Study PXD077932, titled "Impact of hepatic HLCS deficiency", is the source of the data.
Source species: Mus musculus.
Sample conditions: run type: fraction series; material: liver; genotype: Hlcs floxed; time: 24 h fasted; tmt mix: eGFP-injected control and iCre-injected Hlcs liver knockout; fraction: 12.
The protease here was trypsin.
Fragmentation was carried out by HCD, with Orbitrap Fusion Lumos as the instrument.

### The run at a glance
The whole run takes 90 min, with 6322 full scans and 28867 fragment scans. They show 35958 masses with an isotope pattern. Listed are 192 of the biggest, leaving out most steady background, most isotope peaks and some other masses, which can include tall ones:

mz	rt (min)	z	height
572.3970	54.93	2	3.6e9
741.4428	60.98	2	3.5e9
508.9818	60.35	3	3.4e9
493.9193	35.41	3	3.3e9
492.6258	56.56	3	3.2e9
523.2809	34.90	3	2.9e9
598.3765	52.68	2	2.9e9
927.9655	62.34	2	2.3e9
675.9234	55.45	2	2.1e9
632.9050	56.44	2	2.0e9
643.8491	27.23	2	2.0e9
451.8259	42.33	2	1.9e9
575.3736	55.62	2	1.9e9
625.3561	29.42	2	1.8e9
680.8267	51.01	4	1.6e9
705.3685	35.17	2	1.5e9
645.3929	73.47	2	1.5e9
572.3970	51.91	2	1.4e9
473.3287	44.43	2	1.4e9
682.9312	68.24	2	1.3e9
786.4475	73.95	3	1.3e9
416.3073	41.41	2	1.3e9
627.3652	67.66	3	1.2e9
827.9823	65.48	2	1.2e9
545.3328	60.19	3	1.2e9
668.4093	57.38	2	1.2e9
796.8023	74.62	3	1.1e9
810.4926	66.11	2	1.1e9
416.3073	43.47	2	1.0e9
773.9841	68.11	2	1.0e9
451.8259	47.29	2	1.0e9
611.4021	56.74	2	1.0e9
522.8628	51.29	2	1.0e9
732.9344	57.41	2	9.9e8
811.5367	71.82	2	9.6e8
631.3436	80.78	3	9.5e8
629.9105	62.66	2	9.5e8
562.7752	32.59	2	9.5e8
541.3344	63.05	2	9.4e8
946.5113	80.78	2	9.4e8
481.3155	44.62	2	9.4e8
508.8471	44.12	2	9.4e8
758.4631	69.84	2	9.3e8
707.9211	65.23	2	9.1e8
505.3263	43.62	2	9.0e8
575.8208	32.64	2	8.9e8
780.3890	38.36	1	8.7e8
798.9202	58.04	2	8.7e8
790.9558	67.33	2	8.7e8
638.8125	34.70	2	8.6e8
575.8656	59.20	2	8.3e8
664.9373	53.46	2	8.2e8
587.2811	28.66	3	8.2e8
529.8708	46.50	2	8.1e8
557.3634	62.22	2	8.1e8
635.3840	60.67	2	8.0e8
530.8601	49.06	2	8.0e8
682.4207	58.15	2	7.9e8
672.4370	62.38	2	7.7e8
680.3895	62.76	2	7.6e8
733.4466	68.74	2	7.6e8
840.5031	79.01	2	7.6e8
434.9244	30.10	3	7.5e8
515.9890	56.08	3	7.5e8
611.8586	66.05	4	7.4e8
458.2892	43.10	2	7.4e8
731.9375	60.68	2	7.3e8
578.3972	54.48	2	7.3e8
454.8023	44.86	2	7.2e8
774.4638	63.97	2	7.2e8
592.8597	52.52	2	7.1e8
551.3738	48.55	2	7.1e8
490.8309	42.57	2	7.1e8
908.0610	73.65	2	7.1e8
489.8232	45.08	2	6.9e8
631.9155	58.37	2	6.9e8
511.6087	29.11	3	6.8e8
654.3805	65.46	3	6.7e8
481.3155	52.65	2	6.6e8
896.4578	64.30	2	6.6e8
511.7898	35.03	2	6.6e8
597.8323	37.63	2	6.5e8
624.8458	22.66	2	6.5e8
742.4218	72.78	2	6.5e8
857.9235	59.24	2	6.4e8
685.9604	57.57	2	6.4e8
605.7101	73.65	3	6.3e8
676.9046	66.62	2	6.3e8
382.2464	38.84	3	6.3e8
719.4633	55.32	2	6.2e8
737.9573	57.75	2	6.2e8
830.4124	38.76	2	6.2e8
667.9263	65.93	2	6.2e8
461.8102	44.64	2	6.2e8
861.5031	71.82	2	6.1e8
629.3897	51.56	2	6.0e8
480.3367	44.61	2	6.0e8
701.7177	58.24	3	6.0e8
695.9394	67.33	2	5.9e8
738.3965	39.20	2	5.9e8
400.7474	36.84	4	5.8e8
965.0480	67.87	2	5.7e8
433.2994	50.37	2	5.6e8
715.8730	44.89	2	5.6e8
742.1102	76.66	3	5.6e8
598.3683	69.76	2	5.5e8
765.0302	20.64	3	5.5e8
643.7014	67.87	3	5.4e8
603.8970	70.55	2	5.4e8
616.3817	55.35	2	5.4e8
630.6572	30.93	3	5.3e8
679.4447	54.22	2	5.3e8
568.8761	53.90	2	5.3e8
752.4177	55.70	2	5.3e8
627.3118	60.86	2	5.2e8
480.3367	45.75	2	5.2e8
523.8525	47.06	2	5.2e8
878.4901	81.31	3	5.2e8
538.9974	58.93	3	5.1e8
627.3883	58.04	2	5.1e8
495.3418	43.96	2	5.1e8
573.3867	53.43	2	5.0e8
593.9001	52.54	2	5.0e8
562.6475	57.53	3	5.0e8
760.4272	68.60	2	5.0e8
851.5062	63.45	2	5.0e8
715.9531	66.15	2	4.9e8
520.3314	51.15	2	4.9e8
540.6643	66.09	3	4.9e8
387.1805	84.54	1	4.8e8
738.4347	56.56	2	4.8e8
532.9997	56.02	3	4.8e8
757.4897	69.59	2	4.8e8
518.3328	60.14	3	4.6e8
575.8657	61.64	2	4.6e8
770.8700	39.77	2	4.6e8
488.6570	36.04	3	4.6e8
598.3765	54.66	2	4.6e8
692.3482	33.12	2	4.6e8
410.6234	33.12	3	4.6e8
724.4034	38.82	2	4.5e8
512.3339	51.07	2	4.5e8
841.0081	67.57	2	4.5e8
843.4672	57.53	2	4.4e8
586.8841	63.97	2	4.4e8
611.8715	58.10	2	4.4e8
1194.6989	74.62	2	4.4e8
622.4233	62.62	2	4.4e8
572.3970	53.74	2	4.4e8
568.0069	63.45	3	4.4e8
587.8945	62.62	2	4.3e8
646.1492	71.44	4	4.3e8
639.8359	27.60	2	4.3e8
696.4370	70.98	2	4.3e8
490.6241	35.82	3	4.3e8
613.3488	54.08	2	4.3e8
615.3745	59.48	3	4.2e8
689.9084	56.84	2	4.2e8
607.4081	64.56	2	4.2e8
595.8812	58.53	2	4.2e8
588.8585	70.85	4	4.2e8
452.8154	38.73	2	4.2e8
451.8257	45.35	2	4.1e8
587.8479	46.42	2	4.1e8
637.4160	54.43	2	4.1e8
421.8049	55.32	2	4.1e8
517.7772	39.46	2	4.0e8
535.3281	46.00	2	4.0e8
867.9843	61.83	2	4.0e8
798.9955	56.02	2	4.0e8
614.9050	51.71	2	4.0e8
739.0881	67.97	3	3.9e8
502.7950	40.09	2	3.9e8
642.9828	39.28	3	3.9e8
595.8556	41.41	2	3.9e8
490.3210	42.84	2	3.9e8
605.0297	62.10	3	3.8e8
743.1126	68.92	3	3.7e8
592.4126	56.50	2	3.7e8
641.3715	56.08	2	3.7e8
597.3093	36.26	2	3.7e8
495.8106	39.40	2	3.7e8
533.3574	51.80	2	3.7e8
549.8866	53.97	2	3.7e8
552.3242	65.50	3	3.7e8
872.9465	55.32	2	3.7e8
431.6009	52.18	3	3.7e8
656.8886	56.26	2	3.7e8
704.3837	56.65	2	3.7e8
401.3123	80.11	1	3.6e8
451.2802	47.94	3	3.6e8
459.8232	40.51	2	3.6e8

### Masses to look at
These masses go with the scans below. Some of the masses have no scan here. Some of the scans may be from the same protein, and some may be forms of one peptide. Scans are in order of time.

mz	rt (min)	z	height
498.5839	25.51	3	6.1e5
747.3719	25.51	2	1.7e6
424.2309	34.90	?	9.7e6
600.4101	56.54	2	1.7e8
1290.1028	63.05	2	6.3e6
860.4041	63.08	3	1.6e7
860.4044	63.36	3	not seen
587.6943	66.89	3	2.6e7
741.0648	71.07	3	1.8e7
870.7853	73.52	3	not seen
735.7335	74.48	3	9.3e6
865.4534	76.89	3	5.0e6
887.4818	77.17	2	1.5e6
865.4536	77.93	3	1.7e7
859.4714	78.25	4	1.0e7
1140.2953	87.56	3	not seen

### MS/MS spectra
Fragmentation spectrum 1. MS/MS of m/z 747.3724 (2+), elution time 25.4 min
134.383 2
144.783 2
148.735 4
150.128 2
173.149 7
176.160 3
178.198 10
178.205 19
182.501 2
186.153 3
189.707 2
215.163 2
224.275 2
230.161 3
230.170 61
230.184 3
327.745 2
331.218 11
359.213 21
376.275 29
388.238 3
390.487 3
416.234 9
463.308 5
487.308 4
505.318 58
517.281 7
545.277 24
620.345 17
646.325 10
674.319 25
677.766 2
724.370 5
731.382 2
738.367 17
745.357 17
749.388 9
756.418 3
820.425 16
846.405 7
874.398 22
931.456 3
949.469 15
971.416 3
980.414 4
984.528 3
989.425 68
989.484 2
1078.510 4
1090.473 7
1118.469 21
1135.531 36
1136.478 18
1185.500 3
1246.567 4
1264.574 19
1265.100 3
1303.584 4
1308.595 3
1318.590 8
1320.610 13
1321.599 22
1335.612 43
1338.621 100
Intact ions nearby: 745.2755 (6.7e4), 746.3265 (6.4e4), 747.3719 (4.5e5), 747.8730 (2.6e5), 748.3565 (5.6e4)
Rank 1: [+229.1629]-EGEEAEDEK[+229.1629]
Estimated probability: 99%
Labelled peaks:
134.383 2 n/a
144.783 2 n/a
148.735 4 n/a
150.128 2 n/a
173.149 7 n/a
176.160 3 n/a
178.198 10 n/a
178.205 19 n/a
182.501 2 n/a
186.153 3 n/a
189.707 2 n/a
215.163 2 n/a
224.275 2 n/a
230.161 3 n/a
230.170 61 whole tag
230.184 3 n/a
327.745 2 n/a
331.218 11 a1
359.213 21 b1
376.275 29 y1
388.238 3 a2
390.487 3 n/a
416.234 9 b2
463.308 5 n/a
487.308 4 y2-H2O
505.318 58 y2
517.281 7 a3
545.277 24 b3
620.345 17 y3
646.325 10 a4
674.319 25 b4
677.766 2 n/a
724.370 5 n/a
731.382 2 y4-H2O
738.367 17 precursor-H2O++
745.357 17 b5
749.388 9 y4
756.418 3 n/a
820.425 16 y5
846.405 7 a6
874.398 22 b6
931.456 3 y6-H2O
949.469 15 y6
971.416 3 b7-H2O
980.414 4 n/a
984.528 3 n/a
989.425 68 b7
989.484 2 n/a
1078.510 4 y7
1090.473 7 a8
1118.469 21 b8
1135.531 36 y8
1136.478 18 n/a
1185.500 3 n/a
1246.567 4 n/a
1264.574 19 n/a
1265.100 3 n/a
1303.584 4 n/a
1308.595 3 n/a
1318.590 8 n/a
1320.610 13 n/a
1321.599 22 n/a
1335.612 43 n/a
1338.621 100 n/a

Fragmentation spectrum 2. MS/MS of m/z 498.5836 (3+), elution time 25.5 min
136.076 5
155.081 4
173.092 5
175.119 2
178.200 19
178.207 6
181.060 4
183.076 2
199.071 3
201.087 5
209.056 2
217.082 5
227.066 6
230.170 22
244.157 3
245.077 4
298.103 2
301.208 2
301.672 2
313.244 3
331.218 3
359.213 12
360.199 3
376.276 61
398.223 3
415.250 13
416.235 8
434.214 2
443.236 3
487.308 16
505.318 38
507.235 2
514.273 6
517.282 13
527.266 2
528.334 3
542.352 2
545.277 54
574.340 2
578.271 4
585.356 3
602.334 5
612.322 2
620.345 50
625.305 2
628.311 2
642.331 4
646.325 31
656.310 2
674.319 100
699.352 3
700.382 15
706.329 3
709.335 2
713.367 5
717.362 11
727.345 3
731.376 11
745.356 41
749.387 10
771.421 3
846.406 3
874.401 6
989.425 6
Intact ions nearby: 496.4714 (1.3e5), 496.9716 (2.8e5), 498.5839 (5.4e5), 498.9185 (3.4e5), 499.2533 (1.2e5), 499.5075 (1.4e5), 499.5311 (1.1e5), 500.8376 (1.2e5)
The same neutral mass as scan 1, at another charge and at about the same time. Shared peaks include that scan's b4, b5, b6, b7, y1, y2, y3 and y4.
Rank 1: [+229.1629]-EGEEAEDEK[+229.1629]
Estimated probability: 99%
Labelled peaks:
136.076 5 n/a
155.081 4 n/a
173.092 5 internal EA-CO
175.119 2 n/a
178.200 19 n/a
178.207 6 n/a
181.060 4 n/a
183.076 2 internal EA-H2O
199.071 3 n/a
201.087 5 internal EA
209.056 2 n/a
217.082 5 internal ED-CO
227.066 6 internal ED-H2O
230.170 22 whole tag
244.157 3 y2-H2O++
245.077 4 internal ED
298.103 2 n/a
301.208 2 n/a
301.672 2 y3-H2O++
313.244 3 n/a
331.218 3 a1
359.213 12 b1
360.199 3 n/a
376.276 61 y1
398.223 3 b2-H2O
415.250 13 n/a
416.235 8 b2
434.214 2 n/a
443.236 3 n/a
487.308 16 y2-H2O
505.318 38 y2
507.235 2 n/a
514.273 6 n/a
517.282 13 a3
527.266 2 b3-H2O
528.334 3 n/a
542.352 2 n/a
545.277 54 b3
574.340 2 n/a
578.271 4 n/a
585.356 3 n/a
602.334 5 y3-H2O
612.322 2 n/a
620.345 50 y3
625.305 2 n/a
628.311 2 n/a
642.331 4 n/a
646.325 31 a4
656.310 2 b4-H2O
674.319 100 b4
699.352 3 n/a
700.382 15 n/a
706.329 3 n/a
709.335 2 n/a
713.367 5 n/a
717.362 11 a5
727.345 3 b5-H2O
731.376 11 y4-H2O
745.356 41 b5
749.387 10 y4
771.421 3 n/a
846.406 3 a6
874.401 6 b6
989.425 6 b7

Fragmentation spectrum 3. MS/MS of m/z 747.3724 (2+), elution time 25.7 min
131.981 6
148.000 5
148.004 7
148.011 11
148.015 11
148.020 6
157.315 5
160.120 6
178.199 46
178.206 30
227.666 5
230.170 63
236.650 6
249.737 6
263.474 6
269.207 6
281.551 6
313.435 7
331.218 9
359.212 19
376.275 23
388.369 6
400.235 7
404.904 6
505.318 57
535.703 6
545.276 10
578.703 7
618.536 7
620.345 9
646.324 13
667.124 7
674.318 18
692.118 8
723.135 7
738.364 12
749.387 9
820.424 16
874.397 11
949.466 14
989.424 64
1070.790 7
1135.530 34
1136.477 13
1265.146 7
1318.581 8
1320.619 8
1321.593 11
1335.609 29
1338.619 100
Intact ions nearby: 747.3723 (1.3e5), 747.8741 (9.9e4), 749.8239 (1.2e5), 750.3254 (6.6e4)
Same precursor as scan 1 and at about the same time. The peaks in common include scan 1's b7, y1, y2, y3, y4, y5, y6 and y8.
Rank 1: [+229.1629]-EGEEAEDEK[+229.1629]
Estimated probability: 99%
Labelled peaks:
131.981 6 n/a
148.000 5 n/a
148.004 7 n/a
148.011 11 n/a
148.015 11 n/a
148.020 6 n/a
157.315 5 n/a
160.120 6 n/a
178.199 46 n/a
178.206 30 n/a
227.666 5 n/a
230.170 63 whole tag
236.650 6 n/a
249.737 6 n/a
263.474 6 n/a
269.207 6 n/a
281.551 6 n/a
313.435 7 n/a
331.218 9 a1
359.212 19 b1
376.275 23 y1
388.369 6 n/a
400.235 7 n/a
404.904 6 n/a
505.318 57 y2
535.703 6 n/a
545.276 10 b3
578.703 7 n/a
618.536 7 n/a
620.345 9 y3
646.324 13 a4
667.124 7 n/a
674.318 18 b4
692.118 8 n/a
723.135 7 n/a
738.364 12 precursor-H2O++
749.387 9 y4
820.424 16 y5
874.397 11 b6
949.466 14 y6
989.424 64 b7
1070.790 7 n/a
1135.530 34 y8
1136.477 13 n/a
1265.146 7 n/a
1318.581 8 n/a
1320.619 8 n/a
1321.593 11 n/a
1335.609 29 n/a
1338.619 100 n/a

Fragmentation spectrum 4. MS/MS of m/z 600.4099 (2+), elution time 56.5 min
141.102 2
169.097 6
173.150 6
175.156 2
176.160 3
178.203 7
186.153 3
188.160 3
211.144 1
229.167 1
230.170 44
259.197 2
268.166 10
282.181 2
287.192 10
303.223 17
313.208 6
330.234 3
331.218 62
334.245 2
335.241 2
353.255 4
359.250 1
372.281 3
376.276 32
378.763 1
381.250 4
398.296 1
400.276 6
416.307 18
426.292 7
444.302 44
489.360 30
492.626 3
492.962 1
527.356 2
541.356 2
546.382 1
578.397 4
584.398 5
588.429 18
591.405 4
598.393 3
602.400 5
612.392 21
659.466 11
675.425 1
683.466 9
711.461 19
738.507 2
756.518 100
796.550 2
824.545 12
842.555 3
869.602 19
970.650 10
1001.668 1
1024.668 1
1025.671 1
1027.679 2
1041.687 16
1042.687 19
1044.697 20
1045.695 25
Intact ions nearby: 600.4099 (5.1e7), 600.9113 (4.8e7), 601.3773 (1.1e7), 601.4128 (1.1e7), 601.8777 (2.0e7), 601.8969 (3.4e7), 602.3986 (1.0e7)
Rank 1: [+229.1629]-TLPAVLK[+229.1629]
Estimated probability: 99%
Labelled peaks:
141.102 2 internal PA-CO
169.097 6 internal PA
173.150 6 n/a
175.156 2 n/a
176.160 3 n/a
178.203 7 n/a
186.153 3 n/a
188.160 3 n/a
211.144 1 internal LP
229.167 1 n/a
230.170 44 whole tag
259.197 2 n/a
268.166 10 internal PAV
282.181 2 internal LPA
287.192 10 n/a
303.223 17 a1
313.208 6 n/a
330.234 3 y4++
331.218 62 b1
334.245 2 n/a
335.241 2 n/a
353.255 4 n/a
359.250 1 y1-NH3
372.281 3 n/a
376.276 32 y1
378.763 1 y5++
381.250 4 internal LPAV
398.296 1 n/a
400.276 6 n/a
416.307 18 a2
426.292 7 b2-H2O
444.302 44 b2
489.360 30 y2
492.626 3 n/a
492.962 1 n/a
527.356 2 n/a
541.356 2 b3
546.382 1 n/a
578.397 4 n/a
584.398 5 a4
588.429 18 y3
591.405 4 precursor-H2O++
598.393 3 n/a
602.400 5 n/a
612.392 21 b4
659.466 11 y4
675.425 1 n/a
683.466 9 a5
711.461 19 b5
738.507 2 n/a
756.518 100 y5
796.550 2 a6
824.545 12 b6
842.555 3 n/a
869.602 19 y6
970.650 10 n/a
1001.668 1 n/a
1024.668 1 n/a
1025.671 1 n/a
1027.679 2 n/a
1041.687 16 n/a
1042.687 19 n/a
1044.697 20 n/a
1045.695 25 n/a

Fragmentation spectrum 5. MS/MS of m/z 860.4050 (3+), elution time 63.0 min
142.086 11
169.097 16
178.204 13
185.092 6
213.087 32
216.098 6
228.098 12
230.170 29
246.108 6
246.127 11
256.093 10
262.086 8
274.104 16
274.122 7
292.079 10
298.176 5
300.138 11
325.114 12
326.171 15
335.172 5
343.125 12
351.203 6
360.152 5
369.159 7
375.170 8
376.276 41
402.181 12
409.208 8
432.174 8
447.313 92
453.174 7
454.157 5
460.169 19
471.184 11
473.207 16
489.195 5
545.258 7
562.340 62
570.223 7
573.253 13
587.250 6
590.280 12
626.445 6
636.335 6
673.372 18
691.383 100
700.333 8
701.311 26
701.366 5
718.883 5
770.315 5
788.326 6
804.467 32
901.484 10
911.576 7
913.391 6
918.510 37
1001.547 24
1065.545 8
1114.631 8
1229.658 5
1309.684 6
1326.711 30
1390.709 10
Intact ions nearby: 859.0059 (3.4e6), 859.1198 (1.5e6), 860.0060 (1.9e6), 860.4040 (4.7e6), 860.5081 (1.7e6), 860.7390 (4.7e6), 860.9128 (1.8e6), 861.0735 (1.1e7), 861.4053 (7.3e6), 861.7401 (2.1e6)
Rank 1: DGTSQPAMC[+57.0215]LQPDIM[+15.9949]NLEDAK[+229.1629]
Estimated probability: 99%
Labelled peaks:
142.086 11 n/a
169.097 16 internal PA
178.204 13 n/a
185.092 6 internal PD-CO
213.087 32 internal PD
216.098 6 internal SQ
228.098 12 n/a
230.170 29 whole tag
246.108 6 a3
246.127 11 internal C[+57.0215]L-CO
256.093 10 b3-H2O
262.086 8 internal M[+15.9949]N
274.104 16 b3
274.122 7 internal C[+57.0215]L
292.079 10 internal MC[+57.0215]
298.176 5 n/a
300.138 11 internal PAM
325.114 12 n/a
326.171 15 internal PDI
335.172 5 n/a
343.125 12 b4-H2O
351.203 6 n/a
360.152 5 n/a
369.159 7 n/a
375.170 8 internal IM[+15.9949]N
376.276 41 y1
402.181 12 internal C[+57.0215]LQ
409.208 8 n/a
432.174 8 n/a
447.313 92 y2
453.174 7 n/a
454.157 5 n/a
460.169 19 internal PAMC[+57.0215]
471.184 11 b5-H2O
473.207 16 internal PDIM[+15.9949]
489.195 5 b5
545.258 7 n/a
562.340 62 y3
570.223 7 n/a
573.253 13 internal PAMC[+57.0215]L
587.250 6 internal PDIM[+15.9949]N
590.280 12 n/a
626.445 6 n/a
636.335 6 n/a
673.372 18 y4-H2O
691.383 100 y4
700.333 8 internal PDIM[+15.9949]NL
701.311 26 internal PAMC[+57.0215]LQ
701.366 5 n/a
718.883 5 n/a
770.315 5 b8-H2O
788.326 6 b8
804.467 32 y5
901.484 10 y6-NH3
911.576 7 n/a
913.391 6 n/a
918.510 37 y6
1001.547 24 y7-CH4SO
1065.545 8 y7
1114.631 8 y8-CH4SO
1229.658 5 y9-CH4SO
1309.684 6 n/a
1326.711 30 y10-CH4SO
1390.709 10 y10

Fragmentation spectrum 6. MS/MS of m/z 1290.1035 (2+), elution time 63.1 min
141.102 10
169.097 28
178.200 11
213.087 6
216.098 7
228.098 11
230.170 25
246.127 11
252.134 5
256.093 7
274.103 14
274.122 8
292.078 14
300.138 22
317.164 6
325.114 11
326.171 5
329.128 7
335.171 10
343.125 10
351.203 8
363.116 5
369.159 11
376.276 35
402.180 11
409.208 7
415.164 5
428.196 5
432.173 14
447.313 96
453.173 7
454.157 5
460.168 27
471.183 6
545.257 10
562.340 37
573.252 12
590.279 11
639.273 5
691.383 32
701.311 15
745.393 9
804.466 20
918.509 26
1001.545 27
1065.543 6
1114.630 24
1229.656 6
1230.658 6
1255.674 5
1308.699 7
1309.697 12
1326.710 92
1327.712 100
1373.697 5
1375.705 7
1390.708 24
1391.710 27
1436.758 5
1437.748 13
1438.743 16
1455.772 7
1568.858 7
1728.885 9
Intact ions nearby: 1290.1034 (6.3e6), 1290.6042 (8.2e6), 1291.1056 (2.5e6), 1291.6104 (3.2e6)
Same neutral mass as scan 5, in a different charge state and at about the same time. The peaks in common include scan 5's y1, y2, y3, y4, y5, y6, y7 and y10.
Rank 1: DGTSQPAMC[+57.0215]LQPDIM[+15.9949]NLEDAK[+229.1629]
Estimated probability: 90%
Labelled peaks:
141.102 10 n/a
169.097 28 n/a
178.200 11 n/a
213.087 6 n/a
216.098 7 n/a
228.098 11 n/a
230.170 25 whole tag
246.127 11 n/a
252.134 5 n/a
256.093 7 b3-H2O
274.103 14 b3
274.122 8 n/a
292.078 14 n/a
300.138 22 internal PAM
317.164 6 n/a
325.114 11 n/a
326.171 5 internal PDI
329.128 7 n/a
335.171 10 n/a
343.125 10 b4-H2O
351.203 8 n/a
363.116 5 internal AMC[+57.0215]
369.159 11 n/a
376.276 35 y1
402.180 11 internal C[+57.0215]LQ
409.208 7 n/a
415.164 5 n/a
428.196 5 internal QPAM
432.173 14 n/a
447.313 96 y2
453.173 7 n/a
454.157 5 n/a
460.168 27 internal PAMC[+57.0215]
471.183 6 b5-H2O
545.257 10 n/a
562.340 37 y3
573.252 12 internal PAMC[+57.0215]L
590.279 11 n/a
639.273 5 b7-H2O
691.383 32 y4
701.311 15 internal PAMC[+57.0215]LQ
745.393 9 n/a
804.466 20 y5
918.509 26 y6
1001.545 27 y7-CH4SO
1065.543 6 y7
1114.630 24 y8-CH4SO
1229.656 6 y9-CH4SO
1230.658 6 y9-CH4SO isotope
1255.674 5 n/a
1308.699 7 n/a
1309.697 12 n/a
1326.710 92 y10-CH4SO
1327.712 100 y10-CH4SO isotope
1373.697 5 n/a
1375.705 7 n/a
1390.708 24 y10
1391.710 27 y10 isotope
1436.758 5 n/a
1437.748 13 n/a
1438.743 16 n/a
1455.772 7 n/a
1568.858 7 n/a
1728.885 9 n/a

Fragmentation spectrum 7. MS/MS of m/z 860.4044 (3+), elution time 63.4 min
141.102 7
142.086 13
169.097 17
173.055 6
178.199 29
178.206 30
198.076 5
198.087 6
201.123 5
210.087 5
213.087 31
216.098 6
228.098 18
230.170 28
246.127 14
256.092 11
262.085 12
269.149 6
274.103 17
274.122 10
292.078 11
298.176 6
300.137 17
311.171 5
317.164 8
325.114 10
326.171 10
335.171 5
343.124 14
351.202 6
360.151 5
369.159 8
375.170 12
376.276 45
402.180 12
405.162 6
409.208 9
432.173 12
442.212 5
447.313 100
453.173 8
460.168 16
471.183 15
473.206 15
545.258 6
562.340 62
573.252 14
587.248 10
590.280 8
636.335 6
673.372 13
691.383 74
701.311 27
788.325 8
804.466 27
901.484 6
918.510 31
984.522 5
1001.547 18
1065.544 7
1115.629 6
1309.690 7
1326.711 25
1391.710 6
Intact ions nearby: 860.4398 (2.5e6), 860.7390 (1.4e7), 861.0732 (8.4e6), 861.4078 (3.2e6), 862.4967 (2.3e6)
The same neutral mass as scan 6, in a different charge state and at about the same time. Recurring here: scan 6's b3, y1, y2, y3, y4, y5, y6 and y7.
Rank 1: DGTSQPAMC[+57.0215]LQPDIM[+15.9949]NLEDAK[+229.1629]
Estimated probability: 98%
Labelled peaks:
141.102 7 internal PA-CO
142.086 13 n/a
169.097 17 internal PA
173.055 6 b2
178.199 29 n/a
178.206 30 n/a
198.076 5 n/a
198.087 6 internal SQ-H2O
201.123 5 n/a
210.087 5 n/a
213.087 31 internal PD
216.098 6 internal SQ
228.098 18 n/a
230.170 28 whole tag
246.127 14 internal C[+57.0215]L-CO
256.092 11 b3-H2O
262.085 12 internal M[+15.9949]N
269.149 6 n/a
274.103 17 b3
274.122 10 internal C[+57.0215]L
292.078 11 internal MC[+57.0215]
298.176 6 n/a
300.137 17 internal PAM
311.171 5 n/a
317.164 8 n/a
325.114 10 n/a
326.171 10 internal PDI
335.171 5 n/a
343.124 14 b4-H2O
351.202 6 n/a
360.151 5 n/a
369.159 8 n/a
375.170 12 internal IM[+15.9949]N
376.276 45 y1
402.180 12 internal C[+57.0215]LQ
405.162 6 internal MC[+57.0215]L
409.208 9 n/a
432.173 12 n/a
442.212 5 n/a
447.313 100 y2
453.173 8 n/a
460.168 16 internal PAMC[+57.0215]
471.183 15 b5-H2O
473.206 15 internal PDIM[+15.9949]
545.258 6 n/a
562.340 62 y3
573.252 14 internal PAMC[+57.0215]L
587.248 10 internal PDIM[+15.9949]N
590.280 8 n/a
636.335 6 n/a
673.372 13 y4-H2O
691.383 74 y4
701.311 27 internal PAMC[+57.0215]LQ
788.325 8 b8
804.466 27 y5
901.484 6 y6-NH3
918.510 31 y6
984.522 5 n/a
1001.547 18 y7-CH4SO
1065.544 7 y7
1115.629 6 n/a
1309.690 7 n/a
1326.711 25 y10-CH4SO
1391.710 6 n/a

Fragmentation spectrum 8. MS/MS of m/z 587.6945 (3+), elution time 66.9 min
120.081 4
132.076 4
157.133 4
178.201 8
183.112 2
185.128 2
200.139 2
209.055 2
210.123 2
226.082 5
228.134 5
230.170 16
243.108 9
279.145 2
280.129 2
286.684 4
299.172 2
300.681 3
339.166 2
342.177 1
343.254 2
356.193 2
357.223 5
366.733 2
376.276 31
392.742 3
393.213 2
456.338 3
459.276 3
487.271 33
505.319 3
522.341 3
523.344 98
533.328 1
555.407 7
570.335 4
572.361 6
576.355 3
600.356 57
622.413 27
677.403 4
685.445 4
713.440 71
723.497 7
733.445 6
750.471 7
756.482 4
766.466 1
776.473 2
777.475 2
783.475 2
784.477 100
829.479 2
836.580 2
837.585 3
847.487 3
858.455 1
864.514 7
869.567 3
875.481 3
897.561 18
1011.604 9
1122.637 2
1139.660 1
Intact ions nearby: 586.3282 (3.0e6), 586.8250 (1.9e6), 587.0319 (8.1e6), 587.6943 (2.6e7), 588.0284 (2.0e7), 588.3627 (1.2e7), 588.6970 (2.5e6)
Rank 1: [+229.1629]-QEILAINQVFK[+229.1629]
Estimated probability: 99%
Labelled peaks:
120.081 4 F immonium
132.076 4 n/a
157.133 4 internal LA-CO
178.201 8 n/a
183.112 2 n/a
185.128 2 internal LA
200.139 2 internal IN-CO
209.055 2 n/a
210.123 2 n/a
226.082 5 n/a
228.134 5 internal IN
230.170 16 whole tag
243.108 9 internal NQ
279.145 2 n/a
280.129 2 n/a
286.684 4 n/a
299.172 2 internal AIN
300.681 3 n/a
339.166 2 n/a
342.177 1 internal NQV
343.254 2 n/a
356.193 2 internal INQ
357.223 5 n/a
366.733 2 n/a
376.276 31 y1
392.742 3 n/a
393.213 2 n/a
456.338 3 n/a
459.276 3 a2
487.271 33 b2
505.319 3 n/a
522.341 3 n/a
523.344 98 y2
533.328 1 n/a
555.407 7 n/a
570.335 4 n/a
572.361 6 a3
576.355 3 n/a
600.356 57 b3
622.413 27 y3
677.403 4 n/a
685.445 4 a4
713.440 71 b4
723.497 7 n/a
733.445 6 y4-NH3
750.471 7 y4
756.482 4 a5
766.466 1 b5-H2O
776.473 2 n/a
777.475 2 n/a
783.475 2 n/a
784.477 100 b5
829.479 2 n/a
836.580 2 n/a
837.585 3 n/a
847.487 3 y5-NH3
858.455 1 n/a
864.514 7 y5
869.567 3 a6
875.481 3 n/a
897.561 18 b6
1011.604 9 b7
1122.637 2 b8-NH3
1139.660 1 b8
Likely interfering peptide: [+229.1629]-ILVPALM[+15.9949]VTAEK[+229.1629] (3+), giving b2 = 456.338, y2 = 505.319, b3 = 555.407, y3 = 576.355, y4 = 677.403, b5 = 723.497, y5 = 776.473, b6 = 836.580

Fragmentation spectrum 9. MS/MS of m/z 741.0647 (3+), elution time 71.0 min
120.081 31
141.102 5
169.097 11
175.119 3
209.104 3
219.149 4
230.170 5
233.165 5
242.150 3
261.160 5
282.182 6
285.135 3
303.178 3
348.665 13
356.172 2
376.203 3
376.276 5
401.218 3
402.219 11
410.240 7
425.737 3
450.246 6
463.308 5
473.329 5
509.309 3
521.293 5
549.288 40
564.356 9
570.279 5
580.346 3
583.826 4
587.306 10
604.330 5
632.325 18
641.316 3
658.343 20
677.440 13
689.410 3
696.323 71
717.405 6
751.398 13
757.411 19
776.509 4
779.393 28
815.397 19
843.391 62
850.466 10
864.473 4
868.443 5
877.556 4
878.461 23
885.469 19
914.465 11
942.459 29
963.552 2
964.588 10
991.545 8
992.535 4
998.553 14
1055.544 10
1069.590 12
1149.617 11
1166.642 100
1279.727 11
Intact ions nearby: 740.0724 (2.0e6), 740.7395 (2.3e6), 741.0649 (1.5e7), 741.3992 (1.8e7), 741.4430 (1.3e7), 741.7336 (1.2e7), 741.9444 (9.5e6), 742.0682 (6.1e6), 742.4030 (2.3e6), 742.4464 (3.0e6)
Rank 1: [+229.1629]-GDFM[+15.9949]FVIPALQVAHFQR
Estimated probability: 99%
Labelled peaks:
120.081 31 F immonium
141.102 5 internal PA-CO
169.097 11 internal PA
175.119 3 y1
209.104 3 internal AH
219.149 4 n/a
230.170 5 whole tag
233.165 5 n/a
242.150 3 internal LQ
261.160 5 n/a
282.182 6 internal IPA
285.135 3 internal HF
303.178 3 y2
348.665 13 n/a
356.172 2 internal AHF
376.203 3 n/a
376.276 5 n/a
401.218 3 n/a
402.219 11 b2
410.240 7 internal PALQ
425.737 3 n/a
450.246 6 y3
463.308 5 n/a
473.329 5 n/a
509.309 3 internal PALQV
521.293 5 a3
549.288 40 b3
564.356 9 n/a
570.279 5 y4-NH3
580.346 3 internal PALQVA
583.826 4 y10++
587.306 10 y4
604.330 5 n/a
632.325 18 b4-CH4SO
641.316 3 y5-NH3
658.343 20 y5
677.440 13 n/a
689.410 3 n/a
696.323 71 b4
717.405 6 n/a
751.398 13 n/a
757.411 19 y6
776.509 4 n/a
779.393 28 b5-CH4SO
815.397 19 a5
843.391 62 b5
850.466 10 n/a
864.473 4 n/a
868.443 5 y7-NH3
877.556 4 n/a
878.461 23 b6-CH4SO
885.469 19 y7
914.465 11 a6
942.459 29 b6
963.552 2 n/a
964.588 10 n/a
991.545 8 b7-CH4SO
992.535 4 n/a
998.553 14 y8
1055.544 10 b7
1069.590 12 y9
1149.617 11 y10-NH3
1166.642 100 y10
1279.727 11 y11

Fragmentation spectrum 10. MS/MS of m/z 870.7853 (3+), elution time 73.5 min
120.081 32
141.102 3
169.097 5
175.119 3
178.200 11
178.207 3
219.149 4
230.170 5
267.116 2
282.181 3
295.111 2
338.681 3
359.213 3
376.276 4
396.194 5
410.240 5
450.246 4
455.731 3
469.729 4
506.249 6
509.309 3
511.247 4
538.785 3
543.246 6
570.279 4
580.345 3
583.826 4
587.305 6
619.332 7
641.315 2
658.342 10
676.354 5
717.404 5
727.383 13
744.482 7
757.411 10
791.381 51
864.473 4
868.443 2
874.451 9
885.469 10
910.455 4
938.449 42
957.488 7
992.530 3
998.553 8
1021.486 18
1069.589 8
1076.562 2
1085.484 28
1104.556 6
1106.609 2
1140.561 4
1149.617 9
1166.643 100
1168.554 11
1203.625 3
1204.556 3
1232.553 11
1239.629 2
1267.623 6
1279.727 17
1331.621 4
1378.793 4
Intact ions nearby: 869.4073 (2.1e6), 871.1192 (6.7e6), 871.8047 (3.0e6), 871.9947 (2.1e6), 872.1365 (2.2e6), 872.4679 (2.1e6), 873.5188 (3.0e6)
Against scan 9, this peptide measures about 389.16 Da heavier. Recurring here: scan 9's y5, y6, y7, y8, y9, y10, y10++ and y11. Shifted by that mass: that scan's b2 to 791.381 (b5 here), b3 to 938.449 (b6 here), b4 to 1085.484 (b7 here), b5 to 1232.553 (b8 here), b6 to 1331.621 (b9 here).
Rank 1: [+229.1629]-EM[+15.9949]LGDFM[+15.9949]FVIPALQVAHFQR
Estimated probability: 99%
Labelled peaks:
120.081 32 F immonium
141.102 3 internal PA-CO
169.097 5 internal PA
175.119 3 y1
178.200 11 n/a
178.207 3 n/a
219.149 4 n/a
230.170 5 whole tag
267.116 2 internal FM[+15.9949]-CO
282.181 3 internal IPA
295.111 2 internal FM[+15.9949]
338.681 3 n/a
359.213 3 b1
376.276 4 n/a
396.194 5 n/a
410.240 5 internal PALQ
450.246 4 y3
455.731 3 n/a
469.729 4 n/a
506.249 6 b2
509.309 3 internal PALQV
511.247 4 n/a
538.785 3 n/a
543.246 6 n/a
570.279 4 y4-NH3
580.345 3 internal PALQVA
583.826 4 y10++
587.305 6 y4
619.332 7 b3
641.315 2 y5-NH3
658.342 10 y5
676.354 5 b4
717.404 5 n/a
727.383 13 b5-CH4SO
744.482 7 n/a
757.411 10 y6
791.381 51 b5
864.473 4 n/a
868.443 2 y7-NH3
874.451 9 b6-CH4SO
885.469 10 y7
910.455 4 a6
938.449 42 b6
957.488 7 n/a
992.530 3 n/a
998.553 8 y8
1021.486 18 b7-CH4SO
1069.589 8 y9
1076.562 2 n/a
1085.484 28 b7
1104.556 6 n/a
1106.609 2 n/a
1140.561 4 n/a
1149.617 9 y10-NH3
1166.643 100 y10
1168.554 11 b8-CH4SO
1203.625 3 n/a
1204.556 3 a8
1232.553 11 b8
1239.629 2 n/a
1267.623 6 b9-CH4SO
1279.727 17 y11
1331.621 4 b9
1378.793 4 y12

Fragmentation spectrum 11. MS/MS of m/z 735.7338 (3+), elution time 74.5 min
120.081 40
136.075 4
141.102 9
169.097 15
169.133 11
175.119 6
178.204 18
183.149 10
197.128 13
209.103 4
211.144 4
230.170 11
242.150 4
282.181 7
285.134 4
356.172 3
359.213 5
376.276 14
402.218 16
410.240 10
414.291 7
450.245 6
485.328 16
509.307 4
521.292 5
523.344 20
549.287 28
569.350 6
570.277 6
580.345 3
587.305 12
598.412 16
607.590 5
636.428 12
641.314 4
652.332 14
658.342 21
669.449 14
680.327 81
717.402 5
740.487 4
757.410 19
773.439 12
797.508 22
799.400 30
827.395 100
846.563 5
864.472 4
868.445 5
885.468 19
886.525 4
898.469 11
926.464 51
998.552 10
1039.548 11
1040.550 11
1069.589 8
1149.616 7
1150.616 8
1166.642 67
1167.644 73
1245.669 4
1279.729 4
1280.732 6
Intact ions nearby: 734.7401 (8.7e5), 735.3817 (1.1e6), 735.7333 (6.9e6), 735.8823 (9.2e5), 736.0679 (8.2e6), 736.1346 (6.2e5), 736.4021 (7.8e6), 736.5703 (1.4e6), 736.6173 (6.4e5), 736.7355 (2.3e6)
Relative to scan 9, the neutral mass is about 15.99 Da lighter. The peaks in common include that scan's y4, y5, y6, y7, y8, y9, y10 and y11. Moved by the same mass: that scan's b4 to 680.327, b5 to 827.395, b6 to 926.464, b7 to 1039.548.
Rank 1: [+229.1629]-GDFMFVIPALQVAHFQR
Estimated probability: 99%
Labelled peaks:
120.081 40 F immonium
136.075 4 n/a
141.102 9 internal PA-CO
169.097 15 internal PA
169.133 11 n/a
175.119 6 y1
178.204 18 n/a
183.149 10 internal IP-CO
197.128 13 n/a
209.103 4 internal AH
211.144 4 internal IP
230.170 11 whole tag
242.150 4 internal LQ
282.181 7 internal IPA
285.134 4 internal HF
356.172 3 internal AHF
359.213 5 n/a
376.276 14 n/a
402.218 16 b2
410.240 10 internal PALQ
414.291 7 n/a
450.245 6 y3
485.328 16 n/a
509.307 4 internal PALQV
521.292 5 a3
523.344 20 n/a
549.287 28 b3
569.350 6 n/a
570.277 6 y4-NH3
580.345 3 internal PALQVA
587.305 12 y4
598.412 16 n/a
607.590 5 n/a
636.428 12 n/a
641.314 4 y5-NH3
652.332 14 a4
658.342 21 y5
669.449 14 n/a
680.327 81 b4
717.402 5 n/a
740.487 4 n/a
757.410 19 y6
773.439 12 n/a
797.508 22 n/a
799.400 30 a5
827.395 100 b5
846.563 5 n/a
864.472 4 n/a
868.445 5 y7-NH3
885.468 19 y7
886.525 4 n/a
898.469 11 a6
926.464 51 b6
998.552 10 y8
1039.548 11 b7
1040.550 11 b7 isotope
1069.589 8 y9
1149.616 7 y10-NH3
1150.616 8 y10-NH3 isotope
1166.642 67 y10
1167.644 73 y10 isotope
1245.669 4 n/a
1279.729 4 y11
1280.732 6 y11 isotope

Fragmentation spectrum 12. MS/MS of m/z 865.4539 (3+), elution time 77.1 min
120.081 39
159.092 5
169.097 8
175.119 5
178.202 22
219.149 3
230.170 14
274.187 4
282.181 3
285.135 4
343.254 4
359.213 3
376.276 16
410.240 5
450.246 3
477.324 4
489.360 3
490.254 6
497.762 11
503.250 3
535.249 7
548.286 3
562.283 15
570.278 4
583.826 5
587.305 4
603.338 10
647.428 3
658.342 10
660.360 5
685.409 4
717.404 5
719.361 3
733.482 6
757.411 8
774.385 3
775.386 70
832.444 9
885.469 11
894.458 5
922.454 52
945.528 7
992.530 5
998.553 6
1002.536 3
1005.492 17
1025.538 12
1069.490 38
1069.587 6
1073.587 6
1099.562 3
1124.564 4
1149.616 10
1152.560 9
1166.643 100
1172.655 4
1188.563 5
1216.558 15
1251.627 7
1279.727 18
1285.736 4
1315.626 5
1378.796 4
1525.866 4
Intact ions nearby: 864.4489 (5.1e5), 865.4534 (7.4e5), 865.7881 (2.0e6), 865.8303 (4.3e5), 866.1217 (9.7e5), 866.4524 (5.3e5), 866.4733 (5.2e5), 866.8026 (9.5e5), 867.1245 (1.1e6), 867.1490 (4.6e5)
Against scan 10, the neutral mass is about 15.99 Da lighter. The peaks in common include scan 10's y6, y7, y8, y9, y10, y10++, y11 and y12. Moved by the same mass: that scan's b2 to 490.254, b3 to 603.338, b4 to 660.360, b5 to 775.386, b6 to 922.454.
Rank 1: [+229.1629]-EMLGDFM[+15.9949]FVIPALQVAHFQR
Estimated probability: 99%
Labelled peaks:
120.081 39 F immonium
159.092 5 n/a
169.097 8 internal PA
175.119 5 y1
178.202 22 n/a
219.149 3 n/a
230.170 14 whole tag
274.187 4 n/a
282.181 3 internal IPA
285.135 4 internal HF
343.254 4 n/a
359.213 3 b1
376.276 16 n/a
410.240 5 internal PALQ
450.246 3 y3
477.324 4 n/a
489.360 3 n/a
490.254 6 b2
497.762 11 n/a
503.250 3 n/a
535.249 7 n/a
548.286 3 n/a
562.283 15 n/a
570.278 4 y4-NH3
583.826 5 y10++
587.305 4 y4
603.338 10 b3
647.428 3 n/a
658.342 10 y5
660.360 5 b4
685.409 4 n/a
717.404 5 n/a
719.361 3 n/a
733.482 6 n/a
757.411 8 y6
774.385 3 n/a
775.386 70 b5
832.444 9 n/a
885.469 11 y7
894.458 5 a6
922.454 52 b6
945.528 7 n/a
992.530 5 n/a
998.553 6 y8
1002.536 3 n/a
1005.492 17 b7-CH4SO
1025.538 12 n/a
1069.490 38 b7
1069.587 6 y9
1073.587 6 n/a
1099.562 3 n/a
1124.564 4 n/a
1149.616 10 y10-NH3
1152.560 9 b8-CH4SO
1166.643 100 y10
1172.655 4 n/a
1188.563 5 a8
1216.558 15 b8
1251.627 7 b9-CH4SO
1279.727 18 y11
1285.736 4 n/a
1315.626 5 b9
1378.796 4 y12
1525.866 4 y13

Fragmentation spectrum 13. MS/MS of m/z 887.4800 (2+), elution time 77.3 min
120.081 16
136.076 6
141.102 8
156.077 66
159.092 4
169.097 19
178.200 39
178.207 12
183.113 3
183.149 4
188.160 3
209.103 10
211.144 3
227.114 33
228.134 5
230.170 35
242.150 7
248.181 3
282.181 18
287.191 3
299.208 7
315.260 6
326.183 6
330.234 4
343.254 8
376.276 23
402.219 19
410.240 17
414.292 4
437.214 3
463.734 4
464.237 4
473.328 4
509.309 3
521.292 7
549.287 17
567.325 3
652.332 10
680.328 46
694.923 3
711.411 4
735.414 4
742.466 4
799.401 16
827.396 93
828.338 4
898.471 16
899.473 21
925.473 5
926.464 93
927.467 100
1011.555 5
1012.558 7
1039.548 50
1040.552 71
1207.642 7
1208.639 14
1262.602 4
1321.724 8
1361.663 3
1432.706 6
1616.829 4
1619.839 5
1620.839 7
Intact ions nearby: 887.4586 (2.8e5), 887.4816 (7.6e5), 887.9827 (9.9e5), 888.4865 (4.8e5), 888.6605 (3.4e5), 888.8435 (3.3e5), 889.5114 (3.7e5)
Compared with scan 11, this peptide measures about 431.23 Da lighter. The peaks in common include that scan's b2, b3, b4, b5, b6 and b7. Moved by the same mass: that scan's y4 to 156.077 (y1 here), y5 to 227.114 (y2 here), y6 to 326.183 (y3 here), y8 to 567.325 (y5 here), y10 to 735.414 (y7 here).
Rank 1: [+229.1629]-GDFMFVIPALQVAH
Estimated probability: 99%
Labelled peaks:
120.081 16 F immonium
136.076 6 n/a
141.102 8 internal PA-CO
156.077 66 y1
159.092 4 n/a
169.097 19 internal PA
178.200 39 n/a
178.207 12 n/a
183.113 3 n/a
183.149 4 internal IP-CO
188.160 3 n/a
209.103 10 y2-H2O
211.144 3 internal IP
227.114 33 y2
228.134 5 internal QV
230.170 35 whole tag
242.150 7 internal LQ
248.181 3 n/a
282.181 18 internal IPA
287.191 3 b1
299.208 7 n/a
315.260 6 n/a
326.183 6 y3
330.234 4 n/a
343.254 8 n/a
376.276 23 n/a
402.219 19 b2
410.240 17 internal PALQ
414.292 4 n/a
437.214 3 y4-NH3
463.734 4 n/a
464.237 4 n/a
473.328 4 n/a
509.309 3 internal PALQV
521.292 7 a3
549.287 17 b3
567.325 3 y5
652.332 10 a4
680.328 46 b4
694.923 3 n/a
711.411 4 n/a
735.414 4 y7
742.466 4 n/a
799.401 16 a5
827.396 93 b5
828.338 4 n/a
898.471 16 a6
899.473 21 n/a
925.473 5 n/a
926.464 93 b6
927.467 100 b6 isotope
1011.555 5 a7
1012.558 7 n/a
1039.548 50 b7
1040.552 71 n/a
1207.642 7 b9
1208.639 14 y11-NH3
1262.602 4 n/a
1321.724 8 n/a
1361.663 3 n/a
1432.706 6 n/a
1616.829 4 n/a
1619.839 5 n/a
1620.839 7 n/a

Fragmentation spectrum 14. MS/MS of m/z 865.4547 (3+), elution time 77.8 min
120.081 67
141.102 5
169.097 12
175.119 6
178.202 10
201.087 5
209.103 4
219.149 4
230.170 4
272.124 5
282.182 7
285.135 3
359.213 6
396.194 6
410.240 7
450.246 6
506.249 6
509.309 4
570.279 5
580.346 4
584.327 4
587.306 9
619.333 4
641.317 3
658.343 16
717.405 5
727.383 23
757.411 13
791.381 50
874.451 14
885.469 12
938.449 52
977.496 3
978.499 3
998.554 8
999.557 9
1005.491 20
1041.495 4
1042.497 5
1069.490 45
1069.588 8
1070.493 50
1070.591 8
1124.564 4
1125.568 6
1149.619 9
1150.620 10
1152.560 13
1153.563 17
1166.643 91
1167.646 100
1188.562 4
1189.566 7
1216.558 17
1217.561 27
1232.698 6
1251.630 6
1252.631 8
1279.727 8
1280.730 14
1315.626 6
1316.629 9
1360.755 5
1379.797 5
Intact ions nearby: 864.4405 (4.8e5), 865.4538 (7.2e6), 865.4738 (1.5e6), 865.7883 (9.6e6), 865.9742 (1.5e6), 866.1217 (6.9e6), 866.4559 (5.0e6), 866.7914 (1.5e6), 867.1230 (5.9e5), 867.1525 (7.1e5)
Same precursor as scan 12. A modification may sit on another residue here, which would move the fragments between the two sites. The peaks in common include scan 12's y4, y5, y6, y7, y8, y9, y10 and y11.
Rank 1: [+229.1629]-EM[+15.9949]LGDFMFVIPALQVAHFQR
Estimated probability: 99%
Labelled peaks:
120.081 67 F immonium
141.102 5 internal PA-CO
169.097 12 internal PA
175.119 6 y1
178.202 10 n/a
201.087 5 n/a
209.103 4 internal AH
219.149 4 n/a
230.170 4 whole tag
272.124 5 n/a
282.182 7 internal IPA
285.135 3 internal HF
359.213 6 b1
396.194 6 n/a
410.240 7 internal PALQ
450.246 6 y3
506.249 6 b2
509.309 4 internal PALQV
570.279 5 y4-NH3
580.346 4 internal PALQVA
584.327 4 n/a
587.306 9 y4
619.333 4 b3
641.317 3 y5-NH3
658.343 16 y5
717.405 5 n/a
727.383 23 b5-CH4SO
757.411 13 y6
791.381 50 b5
874.451 14 b6-CH4SO
885.469 12 y7
938.449 52 b6
977.496 3 n/a
978.499 3 n/a
998.554 8 y8
999.557 9 y8 isotope
1005.491 20 b7-CH4SO
1041.495 4 a7
1042.497 5 a7 isotope
1069.490 45 b7
1069.588 8 y9
1070.493 50 b7 isotope
1070.591 8 y9 isotope
1124.564 4 n/a
1125.568 6 n/a
1149.619 9 y10-NH3
1150.620 10 y10-NH3 isotope
1152.560 13 b8-CH4SO
1153.563 17 b8-CH4SO isotope
1166.643 91 y10
1167.646 100 y10 isotope
1188.562 4 a8
1189.566 7 n/a
1216.558 17 b8
1217.561 27 n/a
1232.698 6 n/a
1251.630 6 b9-CH4SO
1252.631 8 b9-CH4SO isotope
1279.727 8 y11
1280.730 14 n/a
1315.626 6 b9
1316.629 9 b9 isotope
1360.755 5 n/a
1379.797 5 n/a

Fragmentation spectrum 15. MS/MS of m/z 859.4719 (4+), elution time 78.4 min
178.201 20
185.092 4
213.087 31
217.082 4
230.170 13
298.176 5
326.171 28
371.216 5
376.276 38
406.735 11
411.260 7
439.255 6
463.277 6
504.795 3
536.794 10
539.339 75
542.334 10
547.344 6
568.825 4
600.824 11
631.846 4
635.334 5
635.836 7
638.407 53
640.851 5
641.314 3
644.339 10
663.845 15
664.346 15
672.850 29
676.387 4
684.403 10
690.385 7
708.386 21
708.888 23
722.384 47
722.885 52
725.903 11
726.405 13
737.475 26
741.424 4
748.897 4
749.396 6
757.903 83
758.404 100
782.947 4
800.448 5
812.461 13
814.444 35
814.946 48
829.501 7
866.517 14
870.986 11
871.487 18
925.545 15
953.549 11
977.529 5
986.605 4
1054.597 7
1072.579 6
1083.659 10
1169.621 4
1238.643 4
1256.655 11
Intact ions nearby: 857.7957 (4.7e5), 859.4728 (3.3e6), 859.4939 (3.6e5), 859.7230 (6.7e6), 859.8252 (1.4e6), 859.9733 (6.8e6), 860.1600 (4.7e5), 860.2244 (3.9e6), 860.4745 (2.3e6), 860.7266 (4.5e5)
Rank 1: [+229.1629]-GLFHGAIM[+15.9949]QSGVALLPDLISDTSEVVYK[+229.1629]
Estimated probability: 99%
Labelled peaks:
178.201 20 n/a
185.092 4 internal PD-CO
213.087 31 internal PD
217.082 4 internal DT
230.170 13 whole tag
298.176 5 n/a
326.171 28 internal LPD
371.216 5 b5++
376.276 38 y1
406.735 11 b6++
411.260 7 n/a
439.255 6 internal LLPD
463.277 6 b7++
504.795 3 n/a
536.794 10 b8++
539.339 75 y2
542.334 10 n/a
547.344 6 b3
568.825 4 n/a
600.824 11 b9++
631.846 4 n/a
635.334 5 b10-H2O++
635.836 7 b10-H2O++ isotope
638.407 53 y3
640.851 5 n/a
641.314 3 internal PDLISD
644.339 10 b10++
663.845 15 b11-H2O++
664.346 15 b11-H2O++ isotope
672.850 29 b11++
676.387 4 n/a
684.403 10 b4
690.385 7 n/a
708.386 21 n/a
708.888 23 n/a
722.384 47 b12++
722.885 52 y25++++
725.903 11 n/a
726.405 13 n/a
737.475 26 y4
741.424 4 b5
748.897 4 b13-H2O++
749.396 6 b13-NH3++
757.903 83 b13++
758.404 100 b13++ isotope
782.947 4 n/a
800.448 5 n/a
812.461 13 b6
814.444 35 b14++
814.946 48 b14++ isotope
829.501 7 n/a
866.517 14 y5
870.986 11 b15++
871.487 18 b15++ isotope
925.545 15 b7
953.549 11 y6
977.529 5 n/a
986.605 4 n/a
1054.597 7 y7
1072.579 6 b8
1083.659 10 n/a
1169.621 4 y8
1238.643 4 y9-H2O
1256.655 11 y9

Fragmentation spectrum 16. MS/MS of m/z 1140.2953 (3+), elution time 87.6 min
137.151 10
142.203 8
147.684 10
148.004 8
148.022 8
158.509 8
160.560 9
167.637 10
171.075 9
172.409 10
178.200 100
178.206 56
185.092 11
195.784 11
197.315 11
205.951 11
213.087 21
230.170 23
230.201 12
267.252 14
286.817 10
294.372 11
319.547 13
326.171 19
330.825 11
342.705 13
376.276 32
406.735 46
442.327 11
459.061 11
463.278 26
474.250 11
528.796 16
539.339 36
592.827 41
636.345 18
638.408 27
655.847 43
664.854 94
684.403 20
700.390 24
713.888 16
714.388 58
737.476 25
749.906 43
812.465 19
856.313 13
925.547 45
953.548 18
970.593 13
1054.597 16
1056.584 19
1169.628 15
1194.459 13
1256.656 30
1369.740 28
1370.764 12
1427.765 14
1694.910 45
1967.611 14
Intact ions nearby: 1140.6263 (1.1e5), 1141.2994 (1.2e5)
Relative to scan 15, the neutral mass is about 15.99 Da lighter. Shared peaks include that scan's y1, y2, y3, y4, y6, y7, y8 and y9. Moved by the same mass, divided by the ion's charge: scan 15's b8 to 1056.584, b8++ to 528.796, b9++ to 592.827, b10++ to 636.345, b11++ to 664.854.
Rank 1: [+229.1629]-GLFHGAIMQSGVALLPDLISDTSEVVYK[+229.1629]
Estimated probability: 99%
Labelled peaks:
137.151 10 n/a
142.203 8 n/a
147.684 10 n/a
148.004 8 n/a
148.022 8 n/a
158.509 8 n/a
160.560 9 n/a
167.637 10 n/a
171.075 9 n/a
172.409 10 n/a
178.200 100 n/a
178.206 56 n/a
185.092 11 internal PD-CO
195.784 11 n/a
197.315 11 n/a
205.951 11 n/a
213.087 21 internal PD
230.170 23 whole tag
230.201 12 n/a
267.252 14 n/a
286.817 10 n/a
294.372 11 n/a
319.547 13 n/a
326.171 19 internal LPD
330.825 11 n/a
342.705 13 b4++
376.276 32 y1
406.735 46 b6++
442.327 11 n/a
459.061 11 n/a
463.278 26 b7++
474.250 11 n/a
528.796 16 b8++
539.339 36 y2
592.827 41 b9++
636.345 18 b10++
638.408 27 y3
655.847 43 b11-H2O++
664.854 94 b11++
684.403 20 b4
700.390 24 n/a
713.888 16 n/a
714.388 58 b12++
737.476 25 y4
749.906 43 b13++
812.465 19 b6
856.313 13 n/a
925.547 45 b7
953.548 18 y6
970.593 13 n/a
1054.597 16 y7
1056.584 19 b8
1169.628 15 y8
1194.459 13 n/a
1256.656 30 y9
1369.740 28 y10
1370.764 12 n/a
1427.765 14 b12
1694.910 45 y13
1967.611 14 n/a

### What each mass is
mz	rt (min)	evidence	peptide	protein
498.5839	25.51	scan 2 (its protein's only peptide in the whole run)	[+229.1629]-EGEEAEDEK[+229.1629]	Treml1 (rests on one peptide)
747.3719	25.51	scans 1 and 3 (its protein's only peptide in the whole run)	[+229.1629]-EGEEAEDEK[+229.1629]	Treml1 (rests on one peptide)
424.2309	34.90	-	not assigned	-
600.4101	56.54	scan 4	[+229.1629]-TLPAVLK[+229.1629]	Ces2a (or a close relative)
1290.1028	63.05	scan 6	DGTSQPAMC[+57.0215]LQPDIM[+15.9949]NLEDAK[+229.1629]	Ces2a
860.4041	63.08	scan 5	DGTSQPAMC[+57.0215]LQPDIM[+15.9949]NLEDAK[+229.1629]	Ces2a
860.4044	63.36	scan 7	DGTSQPAMC[+57.0215]LQPDIM[+15.9949]NLEDAK[+229.1629]	Ces2a
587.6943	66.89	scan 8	[+229.1629]-QEILAINQVFK[+229.1629]	Ces2a
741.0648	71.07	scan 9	[+229.1629]-GDFM[+15.9949]FVIPALQVAHFQR	Ces2a (or a close relative)
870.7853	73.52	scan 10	[+229.1629]-EM[+15.9949]LGDFM[+15.9949]FVIPALQVAHFQR	Ces2a
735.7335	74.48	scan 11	[+229.1629]-GDFMFVIPALQVAHFQR	Ces2a (or a close relative)
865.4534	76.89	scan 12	[+229.1629]-EMLGDFM[+15.9949]FVIPALQVAHFQR	Ces2a
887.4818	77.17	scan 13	[+229.1629]-GDFMFVIPALQVAH	Ces2a (or a close relative)
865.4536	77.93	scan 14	[+229.1629]-EM[+15.9949]LGDFMFVIPALQVAHFQR	Ces2a
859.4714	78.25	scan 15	[+229.1629]-GLFHGAIM[+15.9949]QSGVALLPDLISDTSEVVYK[+229.1629]	Ces2a
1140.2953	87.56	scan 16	[+229.1629]-GLFHGAIMQSGVALLPDLISDTSEVVYK[+229.1629]	Ces2a

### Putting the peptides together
- Scans 4, 5, 6, 7, 8, 9, 10, 11, 12, 13, 14, 15 and 16: 7 peptides of Pyrethroid hydrolase Ces2a (Ces2a, Q8QZR3). These scans cover residues 87-107, 244-271, 297-307, 366-372 and 408-427 of its 558 residues. 3 of the peptides could also come from a close relative.